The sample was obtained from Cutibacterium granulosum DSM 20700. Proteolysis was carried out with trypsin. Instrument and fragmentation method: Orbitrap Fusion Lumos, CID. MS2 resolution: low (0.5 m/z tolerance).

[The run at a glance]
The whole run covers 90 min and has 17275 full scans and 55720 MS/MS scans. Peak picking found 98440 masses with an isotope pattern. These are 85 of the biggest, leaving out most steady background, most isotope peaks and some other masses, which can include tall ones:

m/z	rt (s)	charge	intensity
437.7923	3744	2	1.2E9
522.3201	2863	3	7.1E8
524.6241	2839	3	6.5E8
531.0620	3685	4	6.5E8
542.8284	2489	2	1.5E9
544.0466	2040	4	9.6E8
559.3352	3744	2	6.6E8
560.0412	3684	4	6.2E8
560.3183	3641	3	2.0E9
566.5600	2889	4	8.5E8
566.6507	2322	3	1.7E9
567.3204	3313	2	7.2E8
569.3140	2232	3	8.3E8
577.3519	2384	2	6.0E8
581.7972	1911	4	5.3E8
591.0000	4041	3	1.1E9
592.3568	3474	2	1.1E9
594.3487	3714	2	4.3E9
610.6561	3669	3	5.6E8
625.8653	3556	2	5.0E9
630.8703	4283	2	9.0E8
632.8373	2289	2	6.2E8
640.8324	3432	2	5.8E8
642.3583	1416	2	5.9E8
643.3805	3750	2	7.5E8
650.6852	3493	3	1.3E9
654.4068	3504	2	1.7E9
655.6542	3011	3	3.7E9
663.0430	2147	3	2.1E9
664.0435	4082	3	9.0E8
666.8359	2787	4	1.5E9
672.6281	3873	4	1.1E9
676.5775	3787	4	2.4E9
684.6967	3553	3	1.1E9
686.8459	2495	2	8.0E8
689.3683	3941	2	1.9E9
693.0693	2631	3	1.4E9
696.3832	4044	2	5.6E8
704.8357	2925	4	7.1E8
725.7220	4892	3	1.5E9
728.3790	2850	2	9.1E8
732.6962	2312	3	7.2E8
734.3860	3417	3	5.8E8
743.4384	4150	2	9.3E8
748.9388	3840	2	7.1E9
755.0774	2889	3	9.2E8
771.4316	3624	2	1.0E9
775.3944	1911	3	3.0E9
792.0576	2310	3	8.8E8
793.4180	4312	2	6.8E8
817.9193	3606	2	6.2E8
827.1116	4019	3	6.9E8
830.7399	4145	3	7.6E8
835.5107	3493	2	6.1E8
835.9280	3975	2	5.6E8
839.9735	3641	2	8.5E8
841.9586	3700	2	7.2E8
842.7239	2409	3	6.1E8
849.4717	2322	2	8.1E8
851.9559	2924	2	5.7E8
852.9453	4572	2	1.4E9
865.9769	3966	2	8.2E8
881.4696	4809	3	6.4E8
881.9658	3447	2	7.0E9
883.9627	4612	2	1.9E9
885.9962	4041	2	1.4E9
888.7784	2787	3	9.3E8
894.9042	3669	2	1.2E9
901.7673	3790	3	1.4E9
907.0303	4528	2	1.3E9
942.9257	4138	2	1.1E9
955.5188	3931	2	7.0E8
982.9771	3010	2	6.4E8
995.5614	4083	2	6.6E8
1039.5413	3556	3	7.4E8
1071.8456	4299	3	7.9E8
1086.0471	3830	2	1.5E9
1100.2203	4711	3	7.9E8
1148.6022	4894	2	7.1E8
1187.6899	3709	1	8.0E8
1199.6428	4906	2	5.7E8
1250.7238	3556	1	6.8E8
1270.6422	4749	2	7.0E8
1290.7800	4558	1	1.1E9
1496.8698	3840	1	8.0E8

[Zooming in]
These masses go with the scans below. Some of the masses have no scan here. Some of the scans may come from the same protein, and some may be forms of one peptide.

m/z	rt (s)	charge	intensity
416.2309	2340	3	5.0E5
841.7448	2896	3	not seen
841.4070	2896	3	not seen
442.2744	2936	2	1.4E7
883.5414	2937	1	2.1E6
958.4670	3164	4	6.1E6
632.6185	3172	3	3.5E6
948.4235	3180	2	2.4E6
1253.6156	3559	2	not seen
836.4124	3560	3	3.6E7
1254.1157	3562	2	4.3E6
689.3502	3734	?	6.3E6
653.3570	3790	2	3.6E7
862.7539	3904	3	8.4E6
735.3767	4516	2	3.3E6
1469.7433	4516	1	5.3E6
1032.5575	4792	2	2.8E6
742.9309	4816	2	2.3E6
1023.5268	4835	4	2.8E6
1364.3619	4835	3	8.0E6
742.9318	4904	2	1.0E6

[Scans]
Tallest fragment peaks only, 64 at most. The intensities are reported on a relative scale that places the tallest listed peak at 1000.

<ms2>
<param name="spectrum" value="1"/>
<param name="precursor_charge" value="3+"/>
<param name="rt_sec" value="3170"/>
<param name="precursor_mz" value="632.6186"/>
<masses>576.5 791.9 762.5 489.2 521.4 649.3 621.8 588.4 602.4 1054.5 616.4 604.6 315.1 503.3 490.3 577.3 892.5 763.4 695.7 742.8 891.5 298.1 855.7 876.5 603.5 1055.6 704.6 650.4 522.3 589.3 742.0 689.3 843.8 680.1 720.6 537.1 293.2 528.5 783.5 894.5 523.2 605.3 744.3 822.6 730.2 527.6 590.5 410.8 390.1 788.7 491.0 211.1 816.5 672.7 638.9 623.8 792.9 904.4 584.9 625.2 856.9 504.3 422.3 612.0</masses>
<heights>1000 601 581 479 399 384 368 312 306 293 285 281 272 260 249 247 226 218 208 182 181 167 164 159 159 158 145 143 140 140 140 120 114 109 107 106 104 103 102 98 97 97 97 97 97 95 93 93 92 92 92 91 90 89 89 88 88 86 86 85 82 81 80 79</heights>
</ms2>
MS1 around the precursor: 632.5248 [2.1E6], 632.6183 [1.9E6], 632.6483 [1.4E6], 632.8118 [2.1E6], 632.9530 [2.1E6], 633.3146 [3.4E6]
Labelled peaks:
mz,ion
315.1,b2
422.3,y4
521.4,b8++
537.1,y5
604.6,y11++
621.8,b10-H2O++
689.3,b5
742.0,y13++
783.5,y7
855.7,y15++
Possible identities:
1) WQVC[+57.0215]DSHEAFVDFAGK, very strong
Protein: N5-carboxyaminoimidazole ribonucleotide synthase (purK, A0A9X5LV30)

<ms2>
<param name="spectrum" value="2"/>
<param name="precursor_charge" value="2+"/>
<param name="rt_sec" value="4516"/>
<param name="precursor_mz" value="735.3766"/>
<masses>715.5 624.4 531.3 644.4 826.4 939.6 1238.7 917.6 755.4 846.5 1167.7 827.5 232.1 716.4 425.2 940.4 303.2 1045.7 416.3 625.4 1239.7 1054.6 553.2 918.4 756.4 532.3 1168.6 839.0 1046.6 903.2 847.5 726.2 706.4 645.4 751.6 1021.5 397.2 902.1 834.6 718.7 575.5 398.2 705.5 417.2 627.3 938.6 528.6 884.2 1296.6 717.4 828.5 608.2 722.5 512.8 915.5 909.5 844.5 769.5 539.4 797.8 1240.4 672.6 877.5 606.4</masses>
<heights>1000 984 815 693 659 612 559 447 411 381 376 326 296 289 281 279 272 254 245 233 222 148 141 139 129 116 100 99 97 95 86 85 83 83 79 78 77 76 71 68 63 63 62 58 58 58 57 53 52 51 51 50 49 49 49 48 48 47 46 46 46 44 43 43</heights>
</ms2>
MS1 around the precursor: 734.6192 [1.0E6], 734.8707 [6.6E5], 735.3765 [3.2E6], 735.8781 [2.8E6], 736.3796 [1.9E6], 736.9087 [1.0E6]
Labelled peaks:
mz,ion
232.1,y2
303.2,y3
416.3,y4
417.2,y4 isotope
425.2,b4
531.3,y5
532.3,y5 isotope
553.2,b5
606.4,b6-H2O
624.4,b6
625.4,b6 isotope
627.3,y6-NH3
644.4,y6
645.4,y6 isotope
715.5,y7
716.4,y7 isotope
726.2,precursor-H2O++
755.4,b7
756.4,b7 isotope
826.4,b8
827.5,b8 isotope
846.5,y8
847.5,y8 isotope
917.6,y9
918.4,y9 isotope
939.6,b9
940.4,b9 isotope
1045.7,y10
1046.6,y10 isotope
1054.6,b10
1167.7,b11
1168.6,b11 isotope
1238.7,b12
1239.7,b12 isotope
Possible identities:
1) [-17.0265]-QAEIQAMALDIAGR, very strong
Protein: N5-carboxyaminoimidazole ribonucleotide synthase (purK, A0A9X5LV30)

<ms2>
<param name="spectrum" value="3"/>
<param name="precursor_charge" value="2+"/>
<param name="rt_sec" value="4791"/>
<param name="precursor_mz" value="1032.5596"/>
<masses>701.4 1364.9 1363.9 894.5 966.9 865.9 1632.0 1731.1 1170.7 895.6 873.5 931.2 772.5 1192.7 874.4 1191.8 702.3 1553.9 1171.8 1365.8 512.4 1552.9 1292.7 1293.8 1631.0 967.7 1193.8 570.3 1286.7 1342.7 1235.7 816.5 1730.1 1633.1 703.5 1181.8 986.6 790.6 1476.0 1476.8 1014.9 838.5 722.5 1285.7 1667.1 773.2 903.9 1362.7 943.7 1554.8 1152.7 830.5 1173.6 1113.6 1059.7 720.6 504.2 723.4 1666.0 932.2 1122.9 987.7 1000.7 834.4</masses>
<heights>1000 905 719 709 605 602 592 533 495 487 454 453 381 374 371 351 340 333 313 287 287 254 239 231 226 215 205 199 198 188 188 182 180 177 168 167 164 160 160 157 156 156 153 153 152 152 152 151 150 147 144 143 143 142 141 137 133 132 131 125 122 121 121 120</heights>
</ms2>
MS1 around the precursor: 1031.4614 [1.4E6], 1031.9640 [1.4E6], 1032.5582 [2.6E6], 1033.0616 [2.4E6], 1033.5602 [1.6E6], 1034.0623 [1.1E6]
Labelled peaks:
mz,ion
512.4,b5
701.4,y7
702.3,y7 isotope
722.5,b7
772.5,y8
873.5,y9
894.5,b9
895.6,b9 isotope
986.6,y10
987.7,y10 isotope
1152.7,y12-H2O
1170.7,y12
1171.8,y12 isotope
1191.8,b12
1285.7,y13
1292.7,b13
1293.8,b13 isotope
1342.7,y14
1363.9,b14
1552.9,y16
1631.0,b17
1666.0,y17
1667.1,y17 isotope
1730.1,b18
Possible identities:
1) AVLDLPLGDPSLTAPAVVMAN, very strong
Protein: N5-carboxyaminoimidazole ribonucleotide synthase (purK, A0A9X5LV30)

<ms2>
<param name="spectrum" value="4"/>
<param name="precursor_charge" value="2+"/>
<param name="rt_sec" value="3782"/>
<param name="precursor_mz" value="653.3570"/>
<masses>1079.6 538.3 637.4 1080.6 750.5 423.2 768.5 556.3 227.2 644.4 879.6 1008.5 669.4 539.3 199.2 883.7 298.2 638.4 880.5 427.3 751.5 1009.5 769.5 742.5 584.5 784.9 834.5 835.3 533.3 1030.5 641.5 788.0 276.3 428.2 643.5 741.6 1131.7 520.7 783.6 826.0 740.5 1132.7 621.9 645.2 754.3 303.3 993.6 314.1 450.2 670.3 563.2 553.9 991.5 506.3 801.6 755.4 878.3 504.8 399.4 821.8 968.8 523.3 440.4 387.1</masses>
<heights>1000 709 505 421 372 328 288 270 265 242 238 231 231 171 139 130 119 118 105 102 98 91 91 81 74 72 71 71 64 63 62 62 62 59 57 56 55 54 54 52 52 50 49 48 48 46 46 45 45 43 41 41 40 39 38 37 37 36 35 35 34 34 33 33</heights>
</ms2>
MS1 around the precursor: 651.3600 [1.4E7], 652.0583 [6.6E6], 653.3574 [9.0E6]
Labelled peaks:
mz,ion
199.2,a2
227.2,b2
276.3,y2
298.2,b3
423.2,y3
427.3,b4
440.4,y7++
504.8,y8++
538.3,y4
539.3,y4 isotope
556.3,b5
637.4,y5
638.4,y5 isotope
644.4,precursor-H2O++
669.4,b6
670.3,b6 isotope
740.5,a7
750.5,y6
751.5,y6 isotope
768.5,b7
769.5,b7 isotope
879.6,y7
880.5,y7 isotope
883.7,b8
991.5,y8-NH3
1008.5,y8
1009.5,y8 isotope
1030.5,b9
1079.6,y9
1080.6,y9 isotope
1131.7,b10
1132.7,b10 isotope
Possible identities:
1) IIAEELVDFTR, very strong
Protein: N5-carboxyaminoimidazole ribonucleotide synthase (purK, A0A9X5LV30)

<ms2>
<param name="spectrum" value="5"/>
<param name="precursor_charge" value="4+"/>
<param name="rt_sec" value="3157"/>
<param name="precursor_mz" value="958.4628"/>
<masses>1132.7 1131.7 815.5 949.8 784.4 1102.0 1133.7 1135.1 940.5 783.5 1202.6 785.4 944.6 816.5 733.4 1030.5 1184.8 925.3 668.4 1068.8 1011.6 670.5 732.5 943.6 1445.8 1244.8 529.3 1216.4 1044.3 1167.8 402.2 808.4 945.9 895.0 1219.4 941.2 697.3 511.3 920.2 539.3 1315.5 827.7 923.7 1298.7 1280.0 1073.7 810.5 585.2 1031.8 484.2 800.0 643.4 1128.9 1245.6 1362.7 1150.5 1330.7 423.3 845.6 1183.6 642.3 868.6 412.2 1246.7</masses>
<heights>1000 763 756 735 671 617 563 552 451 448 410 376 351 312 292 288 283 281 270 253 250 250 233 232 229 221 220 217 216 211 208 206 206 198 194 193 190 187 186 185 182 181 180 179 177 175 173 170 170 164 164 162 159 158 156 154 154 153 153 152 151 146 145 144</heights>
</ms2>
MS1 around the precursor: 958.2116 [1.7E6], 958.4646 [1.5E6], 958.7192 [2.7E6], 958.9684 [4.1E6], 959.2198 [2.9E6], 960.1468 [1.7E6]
Labelled peaks:
mz,ion
402.2,a5
412.2,b5-H2O
511.3,b6-H2O
529.3,b6
539.3,y4
668.4,y5
815.5,y6
816.5,y6 isotope
923.7,y16++
925.3,b18++
943.6,y7
949.8,y25+++
1011.6,y18-H2O++
1030.5,y8
1068.8,y28+++
1102.0,y29+++
1131.7,y9
1167.8,y31+++
1184.8,b22-H2O++
1202.6,y10
1330.7,y12
1445.8,y13
Possible identities:
1) ADGSVVVNELAMRPHNTGHWTIDGAATSQFENHLR, strong
Protein: N5-carboxyaminoimidazole ribonucleotide synthase (purK, A0A9X5LV30)

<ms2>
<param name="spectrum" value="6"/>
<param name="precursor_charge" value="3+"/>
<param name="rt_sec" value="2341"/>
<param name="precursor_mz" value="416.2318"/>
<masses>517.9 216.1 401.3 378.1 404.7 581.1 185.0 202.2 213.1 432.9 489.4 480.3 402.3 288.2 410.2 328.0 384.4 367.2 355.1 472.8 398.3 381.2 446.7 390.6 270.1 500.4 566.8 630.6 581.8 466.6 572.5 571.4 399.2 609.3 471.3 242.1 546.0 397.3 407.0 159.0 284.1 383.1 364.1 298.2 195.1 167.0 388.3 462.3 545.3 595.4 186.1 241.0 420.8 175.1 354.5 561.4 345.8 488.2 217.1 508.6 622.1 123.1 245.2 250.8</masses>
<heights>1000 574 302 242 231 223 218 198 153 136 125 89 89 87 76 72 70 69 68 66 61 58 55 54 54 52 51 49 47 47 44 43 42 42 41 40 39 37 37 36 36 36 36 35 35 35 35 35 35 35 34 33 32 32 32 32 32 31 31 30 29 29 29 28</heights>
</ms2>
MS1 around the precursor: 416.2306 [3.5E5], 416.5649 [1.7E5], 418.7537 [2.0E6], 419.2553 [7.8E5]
Labelled peaks:
mz,ion
185.0,a2
213.1,b2
367.2,y3
378.1,y10+++
383.1,b4
432.9,y7++
480.3,y4
489.4,y8++
517.9,y9++
609.3,y5
Possible identities:
1) DPGLRVELYGK, very strong
Protein: N5-carboxyaminoimidazole ribonucleotide synthase (purK, A0A9X5LV30)

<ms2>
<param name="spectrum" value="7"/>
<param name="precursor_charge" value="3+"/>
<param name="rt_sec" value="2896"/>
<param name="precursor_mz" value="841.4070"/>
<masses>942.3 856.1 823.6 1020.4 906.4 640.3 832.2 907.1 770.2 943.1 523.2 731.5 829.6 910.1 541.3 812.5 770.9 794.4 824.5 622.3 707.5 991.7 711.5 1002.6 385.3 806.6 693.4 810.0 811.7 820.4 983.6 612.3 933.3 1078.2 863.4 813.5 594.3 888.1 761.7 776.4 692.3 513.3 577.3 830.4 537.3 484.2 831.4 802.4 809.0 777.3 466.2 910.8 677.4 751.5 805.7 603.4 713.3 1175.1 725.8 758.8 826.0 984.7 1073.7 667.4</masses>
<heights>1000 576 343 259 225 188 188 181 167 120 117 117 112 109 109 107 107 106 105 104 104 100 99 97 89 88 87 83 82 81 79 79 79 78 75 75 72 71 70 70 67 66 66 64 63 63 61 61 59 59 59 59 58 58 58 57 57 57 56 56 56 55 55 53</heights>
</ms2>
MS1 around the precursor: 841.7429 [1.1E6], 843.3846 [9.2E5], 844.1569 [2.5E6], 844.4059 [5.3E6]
Labelled peaks:
mz,ion
385.3,y3
523.2,b6-H2O
541.3,b6
622.3,b7-H2O
640.3,b7
707.5,y6
711.5,b8
770.2,y23+++
794.4,b9-H2O
806.6,b17-H2O++
812.5,b9
856.1,y16++
906.4,y17++
942.3,y18++
991.7,y19++
1020.4,y20++
Possible identities:
1) VDGPDGVATPFQAM[+15.9949]GGLADGHQPIR, strong
Protein: N5-carboxyaminoimidazole ribonucleotide synthase (purK, A0A9X5LV30)

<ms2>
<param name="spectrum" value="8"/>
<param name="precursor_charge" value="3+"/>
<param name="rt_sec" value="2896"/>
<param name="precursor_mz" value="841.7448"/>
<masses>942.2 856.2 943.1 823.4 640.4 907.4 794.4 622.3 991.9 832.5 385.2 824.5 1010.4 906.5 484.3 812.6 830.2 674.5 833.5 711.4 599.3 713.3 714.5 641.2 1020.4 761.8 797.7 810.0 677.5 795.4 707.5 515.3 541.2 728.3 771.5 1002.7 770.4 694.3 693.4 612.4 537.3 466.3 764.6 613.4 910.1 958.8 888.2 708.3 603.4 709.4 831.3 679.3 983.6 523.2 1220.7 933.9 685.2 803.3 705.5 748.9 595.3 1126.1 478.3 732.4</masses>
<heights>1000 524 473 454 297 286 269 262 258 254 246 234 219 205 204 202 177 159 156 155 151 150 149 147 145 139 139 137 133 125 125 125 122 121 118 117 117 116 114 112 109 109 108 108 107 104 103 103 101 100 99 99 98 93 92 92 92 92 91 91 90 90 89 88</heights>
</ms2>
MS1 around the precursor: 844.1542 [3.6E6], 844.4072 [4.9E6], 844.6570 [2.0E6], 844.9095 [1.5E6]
Labelled peaks:
mz,ion
385.2,y3
466.3,b5-H2O
484.3,b5
541.2,b6
612.4,a7
622.3,b7-H2O
640.4,b7
707.5,y6
711.4,b8
794.4,b9-H2O
795.4,b9-H2O isotope
856.2,y16++
906.5,y17++
942.2,y18++
991.9,y19++
1126.1,y22++
Possible identities:
1) VDGPDGVATPFQAM[+15.9949]GGLADGHQPIR via the M+1 peak, strong
Protein: N5-carboxyaminoimidazole ribonucleotide synthase (purK, A0A9X5LV30)

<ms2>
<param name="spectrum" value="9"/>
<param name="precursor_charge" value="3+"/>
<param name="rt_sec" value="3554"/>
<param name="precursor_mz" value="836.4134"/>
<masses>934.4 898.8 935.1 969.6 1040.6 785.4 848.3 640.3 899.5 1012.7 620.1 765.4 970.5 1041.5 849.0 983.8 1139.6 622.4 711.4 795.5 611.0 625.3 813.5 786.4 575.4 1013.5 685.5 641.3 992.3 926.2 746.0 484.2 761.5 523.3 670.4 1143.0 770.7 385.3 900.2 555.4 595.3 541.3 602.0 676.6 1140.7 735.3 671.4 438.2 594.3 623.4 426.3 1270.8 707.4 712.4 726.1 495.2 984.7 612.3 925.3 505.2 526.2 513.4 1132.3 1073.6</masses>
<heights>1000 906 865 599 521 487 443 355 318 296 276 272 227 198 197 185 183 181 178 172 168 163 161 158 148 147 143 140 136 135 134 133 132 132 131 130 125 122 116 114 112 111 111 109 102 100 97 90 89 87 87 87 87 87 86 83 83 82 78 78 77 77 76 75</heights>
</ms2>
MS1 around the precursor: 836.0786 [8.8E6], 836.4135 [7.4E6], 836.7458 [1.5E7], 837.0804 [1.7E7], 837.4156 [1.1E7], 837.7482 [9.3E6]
Labelled peaks:
mz,ion
385.3,y3
484.2,b5
513.4,y4
541.3,b6
622.4,b7-H2O
623.4,b7-H2O isotope
640.3,b7
641.3,b7 isotope
707.4,y6
711.4,b8
712.4,b8 isotope
726.1,y14++
746.0,y22+++
848.3,y16++
898.8,y17++
934.4,y18++
983.8,y19++
Possible identities:
1) VDGPDGVATPFQAMGGLADGHQPIR via the M+1 peak, moderate
2) VDGPDGVATPFQ[+0.9840]AMGGLADGHQPIR, very weak
The 1 Da shift has two readings: isotope or deamidation.
Protein: N5-carboxyaminoimidazole ribonucleotide synthase (purK, A0A9X5LV30)

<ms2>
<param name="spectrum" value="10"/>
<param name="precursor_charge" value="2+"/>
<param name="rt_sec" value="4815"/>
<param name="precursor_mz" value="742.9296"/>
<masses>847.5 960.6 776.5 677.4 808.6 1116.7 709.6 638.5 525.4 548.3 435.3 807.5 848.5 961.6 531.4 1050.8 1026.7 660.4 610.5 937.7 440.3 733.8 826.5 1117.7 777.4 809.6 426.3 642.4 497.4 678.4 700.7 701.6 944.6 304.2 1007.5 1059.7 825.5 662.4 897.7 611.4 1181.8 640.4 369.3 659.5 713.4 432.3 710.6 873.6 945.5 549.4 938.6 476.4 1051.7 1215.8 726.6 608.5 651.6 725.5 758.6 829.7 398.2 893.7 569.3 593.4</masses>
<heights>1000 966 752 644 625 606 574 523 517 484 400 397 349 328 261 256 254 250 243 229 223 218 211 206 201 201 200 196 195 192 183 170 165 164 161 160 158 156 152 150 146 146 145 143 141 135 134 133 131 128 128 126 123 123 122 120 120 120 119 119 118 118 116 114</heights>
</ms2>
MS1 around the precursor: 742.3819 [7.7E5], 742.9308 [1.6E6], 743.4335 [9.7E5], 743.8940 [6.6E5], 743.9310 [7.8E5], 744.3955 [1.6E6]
Labelled peaks:
mz,ion
304.2,y2
369.3,b4
426.3,b5
435.3,y3
497.4,a6
525.4,b6
531.4,y4-NH3
548.3,y4
549.4,y4 isotope
608.5,y11++
610.5,a7
638.5,b7
660.4,y5-NH3
677.4,y5
678.4,y5 isotope
709.6,b8
710.6,b8 isotope
776.5,y6
777.4,y6 isotope
808.6,b9
809.6,b9 isotope
847.5,y7
848.5,y7 isotope
937.7,b10
938.6,b10 isotope
960.6,y8
961.6,y8 isotope
1050.8,b11
1051.7,b11 isotope
1059.7,y9
1116.7,y10
1117.7,y10 isotope
1181.8,b12
1215.8,y11
Possible identities:
1) LGVVGVLAVELMER, very strong
Protein: N5-carboxyaminoimidazole ribonucleotide synthase (purK, A0A9X5LV30)

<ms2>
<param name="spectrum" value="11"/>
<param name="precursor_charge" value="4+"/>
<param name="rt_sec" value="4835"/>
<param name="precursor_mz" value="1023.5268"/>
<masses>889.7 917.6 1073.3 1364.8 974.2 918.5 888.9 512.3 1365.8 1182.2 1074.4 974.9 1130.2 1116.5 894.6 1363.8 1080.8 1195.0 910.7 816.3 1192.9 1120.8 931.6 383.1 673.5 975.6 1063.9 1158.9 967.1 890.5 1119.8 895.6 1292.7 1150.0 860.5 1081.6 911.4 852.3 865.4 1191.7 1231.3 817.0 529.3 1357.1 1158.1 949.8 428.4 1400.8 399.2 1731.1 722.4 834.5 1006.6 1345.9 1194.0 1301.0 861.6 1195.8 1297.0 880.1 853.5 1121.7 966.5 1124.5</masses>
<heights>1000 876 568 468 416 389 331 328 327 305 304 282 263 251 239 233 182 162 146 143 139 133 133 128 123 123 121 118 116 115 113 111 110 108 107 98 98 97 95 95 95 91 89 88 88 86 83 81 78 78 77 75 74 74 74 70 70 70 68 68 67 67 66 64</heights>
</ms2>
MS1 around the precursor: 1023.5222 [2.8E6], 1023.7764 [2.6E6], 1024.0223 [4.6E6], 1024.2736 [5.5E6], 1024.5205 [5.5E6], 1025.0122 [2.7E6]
Against scan 3, the neutral mass is about 2026.97 Da heavier. Shared peaks include that scan's b5, b7, b9, b12, b13 and b14.
Labelled peaks:
mz,ion
399.2,b4
512.3,b5
722.4,b7
817.0,y14++
860.5,y15++
888.9,y16++
894.6,b9
895.6,b9 isotope
917.6,y17++
931.6,y7
966.5,b20++
974.2,y18++
1073.3,b22++
1080.8,y20++
1116.5,y21++
1120.8,b23-H2O++
1158.1,b24++
1191.7,b12
1231.3,y23++
1292.7,b13
1345.9,b14-H2O
1363.8,b14
1364.8,y26++
Possible identities:
1) AVLDLPLGDPSLTAPAVVMANVLGGSEDDLTGALQHC[+57.0215]FAR, strong
Protein: N5-carboxyaminoimidazole ribonucleotide synthase (purK, A0A9X5LV30)

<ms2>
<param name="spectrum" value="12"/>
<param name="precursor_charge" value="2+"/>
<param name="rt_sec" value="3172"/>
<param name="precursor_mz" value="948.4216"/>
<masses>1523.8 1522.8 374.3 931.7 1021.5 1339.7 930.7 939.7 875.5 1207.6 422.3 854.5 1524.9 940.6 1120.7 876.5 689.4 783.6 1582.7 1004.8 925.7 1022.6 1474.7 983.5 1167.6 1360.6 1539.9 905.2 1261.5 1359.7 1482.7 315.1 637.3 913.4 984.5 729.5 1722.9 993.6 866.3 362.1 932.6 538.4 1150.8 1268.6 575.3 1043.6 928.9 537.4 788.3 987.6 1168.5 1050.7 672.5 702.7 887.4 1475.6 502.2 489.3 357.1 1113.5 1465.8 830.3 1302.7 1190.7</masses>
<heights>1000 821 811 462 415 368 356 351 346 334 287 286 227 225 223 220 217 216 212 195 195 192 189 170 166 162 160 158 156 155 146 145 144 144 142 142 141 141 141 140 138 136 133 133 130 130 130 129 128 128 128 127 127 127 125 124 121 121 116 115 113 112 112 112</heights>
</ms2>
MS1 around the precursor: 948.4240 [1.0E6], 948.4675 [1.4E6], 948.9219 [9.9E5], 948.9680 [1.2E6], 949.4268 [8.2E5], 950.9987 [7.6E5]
Same neutral mass as scan 1, at another charge and at about the same time. Recurring here: scan 1's b2, b5, y4, y5 and y7.
Labelled peaks:
mz,ion
315.1,b2
422.3,y4
537.4,y5
689.4,b5
783.6,y7
854.5,y8
875.5,b15++
913.4,b7
939.7,precursor-H2O++
983.5,y9
1113.5,b9
1120.7,y10
1207.6,y11
1359.7,b11
1360.6,b11 isotope
1474.7,b12
1475.6,b12 isotope
1482.7,y13
Possible identities:
1) WQVC[+57.0215]DSHEAFVDFAGK, very strong
Protein: N5-carboxyaminoimidazole ribonucleotide synthase (purK, A0A9X5LV30)

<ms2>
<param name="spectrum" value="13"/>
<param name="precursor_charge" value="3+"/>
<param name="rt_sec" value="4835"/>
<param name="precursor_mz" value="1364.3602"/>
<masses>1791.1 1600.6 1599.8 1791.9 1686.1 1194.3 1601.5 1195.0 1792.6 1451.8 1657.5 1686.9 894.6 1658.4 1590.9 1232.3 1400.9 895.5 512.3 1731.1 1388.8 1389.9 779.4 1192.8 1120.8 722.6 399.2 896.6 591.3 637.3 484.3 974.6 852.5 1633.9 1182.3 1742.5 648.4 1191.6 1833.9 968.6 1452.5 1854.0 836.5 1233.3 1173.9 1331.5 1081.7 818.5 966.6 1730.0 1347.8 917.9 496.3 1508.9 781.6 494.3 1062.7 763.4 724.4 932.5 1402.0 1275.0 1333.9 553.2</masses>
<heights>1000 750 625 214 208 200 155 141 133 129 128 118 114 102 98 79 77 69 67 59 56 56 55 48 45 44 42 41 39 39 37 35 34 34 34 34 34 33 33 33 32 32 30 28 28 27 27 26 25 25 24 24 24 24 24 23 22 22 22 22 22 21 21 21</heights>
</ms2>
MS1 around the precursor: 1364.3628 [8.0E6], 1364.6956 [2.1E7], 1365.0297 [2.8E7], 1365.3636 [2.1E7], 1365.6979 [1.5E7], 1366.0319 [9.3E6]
Same neutral mass as scan 11, at another charge and at about the same time. The peaks in common include that scan's b4, b5, b7, b9, b12 and b20++.
Labelled peaks:
mz,ion
399.2,b4
494.3,b5-H2O
512.3,b5
553.2,y4
591.3,b6-H2O
722.6,b7
779.4,b8
818.5,y6
894.6,b9
895.5,b9 isotope
966.6,b20++
1120.8,b23-H2O++
1191.6,b12
1194.3,y35+++
1388.8,y12
1389.9,y12 isotope
1730.0,b18
1833.9,y17
Possible identities:
1) AVLDLPLGDPSLTAPAVVMANVLGGSEDDLTGALQHC[+57.0215]FAR, strong
Protein: N5-carboxyaminoimidazole ribonucleotide synthase (purK, A0A9X5LV30)

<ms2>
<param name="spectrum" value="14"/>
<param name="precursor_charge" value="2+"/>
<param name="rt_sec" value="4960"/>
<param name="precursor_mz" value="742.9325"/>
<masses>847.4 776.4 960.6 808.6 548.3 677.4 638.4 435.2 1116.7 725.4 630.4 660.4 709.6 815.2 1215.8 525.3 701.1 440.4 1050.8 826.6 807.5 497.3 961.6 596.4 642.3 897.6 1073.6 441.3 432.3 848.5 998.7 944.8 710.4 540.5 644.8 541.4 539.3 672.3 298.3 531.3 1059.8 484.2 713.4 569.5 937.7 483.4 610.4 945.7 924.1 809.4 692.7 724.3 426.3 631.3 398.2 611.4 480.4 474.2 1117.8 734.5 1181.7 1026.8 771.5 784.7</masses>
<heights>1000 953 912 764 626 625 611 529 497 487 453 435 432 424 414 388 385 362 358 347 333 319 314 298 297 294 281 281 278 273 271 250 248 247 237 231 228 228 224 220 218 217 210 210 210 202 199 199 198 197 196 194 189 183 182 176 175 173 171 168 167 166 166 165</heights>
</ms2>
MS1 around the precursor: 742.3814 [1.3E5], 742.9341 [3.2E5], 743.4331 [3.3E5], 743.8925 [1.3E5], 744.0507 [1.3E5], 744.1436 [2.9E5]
Same precursor as scan 10, but 2 min later. The peaks in common include that scan's y4, y5, y6, y7, y8, y9, y10 and y11.
Labelled peaks:
mz,ion
426.3,b5
435.2,y3
525.3,b6
531.3,y4-NH3
548.3,y4
638.4,b7
677.4,y5
709.6,b8
710.4,b8 isotope
776.4,y6
808.6,b9
809.4,b9 isotope
847.4,y7
848.5,y7 isotope
937.7,b10
960.6,y8
961.6,y8 isotope
1050.8,b11
1059.8,y9
1116.7,y10
1117.8,y10 isotope
1181.7,b12
1215.8,y11
Possible identities:
1) LGVVGVLAVELMER, very strong
Protein: N5-carboxyaminoimidazole ribonucleotide synthase (purK, A0A9X5LV30)

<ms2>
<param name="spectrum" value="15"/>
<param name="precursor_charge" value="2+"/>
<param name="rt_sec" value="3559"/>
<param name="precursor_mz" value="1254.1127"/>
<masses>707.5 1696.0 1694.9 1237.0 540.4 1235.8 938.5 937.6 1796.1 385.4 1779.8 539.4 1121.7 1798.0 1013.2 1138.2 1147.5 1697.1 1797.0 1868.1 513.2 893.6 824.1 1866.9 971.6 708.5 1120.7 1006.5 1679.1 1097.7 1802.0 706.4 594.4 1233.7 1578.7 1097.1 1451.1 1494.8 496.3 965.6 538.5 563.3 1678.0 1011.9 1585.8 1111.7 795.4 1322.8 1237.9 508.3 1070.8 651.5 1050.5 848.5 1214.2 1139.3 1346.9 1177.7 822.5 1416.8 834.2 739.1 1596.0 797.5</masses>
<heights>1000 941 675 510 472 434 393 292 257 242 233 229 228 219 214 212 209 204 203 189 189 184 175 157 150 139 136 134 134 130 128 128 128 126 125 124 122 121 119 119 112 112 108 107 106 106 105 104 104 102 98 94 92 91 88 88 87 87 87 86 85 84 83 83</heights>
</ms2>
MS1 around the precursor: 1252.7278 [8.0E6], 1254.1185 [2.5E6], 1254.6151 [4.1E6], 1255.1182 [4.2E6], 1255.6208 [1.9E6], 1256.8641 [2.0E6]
Labelled peaks:
mz,ion
385.4,y3
496.3,y4-NH3
513.2,y4 or a6
707.5,y6
708.5,y6 isotope
822.5,y7
893.6,y8
1006.5,y9
1120.7,y11
1233.7,y12-H2O
1322.8,y13
1694.9,y16
1796.1,y17
1797.0,y17 isotope
1866.9,y18
1868.1,y18 isotope
Possible identities:
1) VDGPDGVATPFQAMGGLADGHQPIR via the M+1 peak, very strong
Protein: N5-carboxyaminoimidazole ribonucleotide synthase (purK, A0A9X5LV30)

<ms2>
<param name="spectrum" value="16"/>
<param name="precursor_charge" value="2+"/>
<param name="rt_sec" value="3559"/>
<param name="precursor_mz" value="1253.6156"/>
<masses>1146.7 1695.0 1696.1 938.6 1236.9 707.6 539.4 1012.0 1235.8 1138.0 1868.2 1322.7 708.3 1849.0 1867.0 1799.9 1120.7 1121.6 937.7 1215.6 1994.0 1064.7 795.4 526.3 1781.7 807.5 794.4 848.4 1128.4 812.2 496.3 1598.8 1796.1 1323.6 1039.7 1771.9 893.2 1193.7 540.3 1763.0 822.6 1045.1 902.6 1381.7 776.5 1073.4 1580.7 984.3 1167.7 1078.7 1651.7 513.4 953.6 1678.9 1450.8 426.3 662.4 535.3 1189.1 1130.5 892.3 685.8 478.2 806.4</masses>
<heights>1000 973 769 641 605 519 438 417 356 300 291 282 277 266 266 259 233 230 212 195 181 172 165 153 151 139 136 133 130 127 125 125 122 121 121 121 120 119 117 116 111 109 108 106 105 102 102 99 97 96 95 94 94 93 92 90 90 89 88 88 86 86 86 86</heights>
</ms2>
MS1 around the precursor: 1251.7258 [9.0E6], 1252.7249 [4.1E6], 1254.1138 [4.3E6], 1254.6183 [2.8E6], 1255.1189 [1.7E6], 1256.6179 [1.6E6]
Labelled peaks:
mz,ion
496.3,y4-NH3
513.4,y4
707.6,y6
794.4,b9-H2O
795.4,b9-NH3
822.6,y7
1012.0,y20++
1120.7,y11
1146.7,y23++
1167.7,b12-NH3
1322.7,y13
1323.6,y13 isotope
1450.8,y14
1695.0,y16
1696.1,y16 isotope
1771.9,a19
1796.1,y17
1799.9,b19
1849.0,y18-H2O
1867.0,y18
1868.2,y18 isotope
1994.0,b21
Possible identities:
1) VDGPDGVATPFQAMGGLADGHQPIR, very strong
Protein: N5-carboxyaminoimidazole ribonucleotide synthase (purK, A0A9X5LV30)

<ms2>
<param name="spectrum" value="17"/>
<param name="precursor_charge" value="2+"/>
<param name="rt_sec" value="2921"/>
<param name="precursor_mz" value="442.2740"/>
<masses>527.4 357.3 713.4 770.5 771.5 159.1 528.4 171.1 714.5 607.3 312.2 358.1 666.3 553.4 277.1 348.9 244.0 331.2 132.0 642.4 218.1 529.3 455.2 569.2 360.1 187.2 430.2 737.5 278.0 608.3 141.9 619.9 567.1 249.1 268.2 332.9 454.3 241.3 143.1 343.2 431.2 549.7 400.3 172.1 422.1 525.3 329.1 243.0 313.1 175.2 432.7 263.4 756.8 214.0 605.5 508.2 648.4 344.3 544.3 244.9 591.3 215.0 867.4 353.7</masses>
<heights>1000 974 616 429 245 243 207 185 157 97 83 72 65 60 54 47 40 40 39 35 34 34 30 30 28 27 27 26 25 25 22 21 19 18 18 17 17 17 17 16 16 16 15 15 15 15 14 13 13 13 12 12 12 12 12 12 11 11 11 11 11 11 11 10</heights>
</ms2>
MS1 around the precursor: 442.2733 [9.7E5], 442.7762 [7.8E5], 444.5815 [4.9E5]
Labelled peaks:
mz,ion
159.1,imm. W
171.1,b2
218.1,y2
331.2,y3
357.3,b3 or y6++
430.2,y4
527.4,y5
528.4,y5 isotope
553.4,b5
666.3,b6
713.4,y6
714.5,y6 isotope
737.5,b7
770.5,y7
771.5,y7 isotope
Possible identities:
1) IGWPVIAK, very strong
Protein: N5-carboxyaminoimidazole ribonucleotide synthase (purK, A0A9X5LV30)

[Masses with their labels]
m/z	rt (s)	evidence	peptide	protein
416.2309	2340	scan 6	DPGLRVELYGK	purK
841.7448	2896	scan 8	VDGPDGVATPFQAM[+15.9949]GGLADGHQPIR via the M+1 peak	purK
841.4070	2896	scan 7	VDGPDGVATPFQAM[+15.9949]GGLADGHQPIR	purK
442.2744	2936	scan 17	IGWPVIAK	purK
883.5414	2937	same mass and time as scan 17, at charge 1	IGWPVIAK	purK
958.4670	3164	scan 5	ADGSVVVNELAMRPHNTGHWTIDGAATSQFENHLR	purK
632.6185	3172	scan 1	WQVC[+57.0215]DSHEAFVDFAGK	purK
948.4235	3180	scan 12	WQVC[+57.0215]DSHEAFVDFAGK	purK
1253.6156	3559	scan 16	VDGPDGVATPFQAMGGLADGHQPIR	purK
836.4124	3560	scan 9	VDGPDGVATPFQAMGGLADGHQPIR via the M+1 peak (uncertain)	purK
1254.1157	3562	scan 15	VDGPDGVATPFQAMGGLADGHQPIR via the M+1 peak	purK
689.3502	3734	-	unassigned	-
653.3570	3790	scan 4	IIAEELVDFTR	purK
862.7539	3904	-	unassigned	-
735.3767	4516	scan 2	[-17.0265]-QAEIQAMALDIAGR	purK
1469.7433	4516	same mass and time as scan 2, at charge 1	[-17.0265]-QAEIQAMALDIAGR	purK
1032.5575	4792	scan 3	AVLDLPLGDPSLTAPAVVMAN	purK
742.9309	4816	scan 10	LGVVGVLAVELMER	purK
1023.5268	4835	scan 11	AVLDLPLGDPSLTAPAVVMANVLGGSEDDLTGALQHC[+57.0215]FAR	purK
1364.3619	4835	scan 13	AVLDLPLGDPSLTAPAVVMANVLGGSEDDLTGALQHC[+57.0215]FAR	purK
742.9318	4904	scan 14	LGVVGVLAVELMER	purK

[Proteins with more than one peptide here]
- Scans 1, 2, 3, 4, 5, 6, 7, 8, 9, 10, 11, 12, 13, 14, 15, 16 and 17: 10 peptides of N5-carboxyaminoimidazole ribonucleotide synthase (purK, A0A9X5LV30). These scans cover residues 122-145, 159-194 and 238-351 of its 389 residues.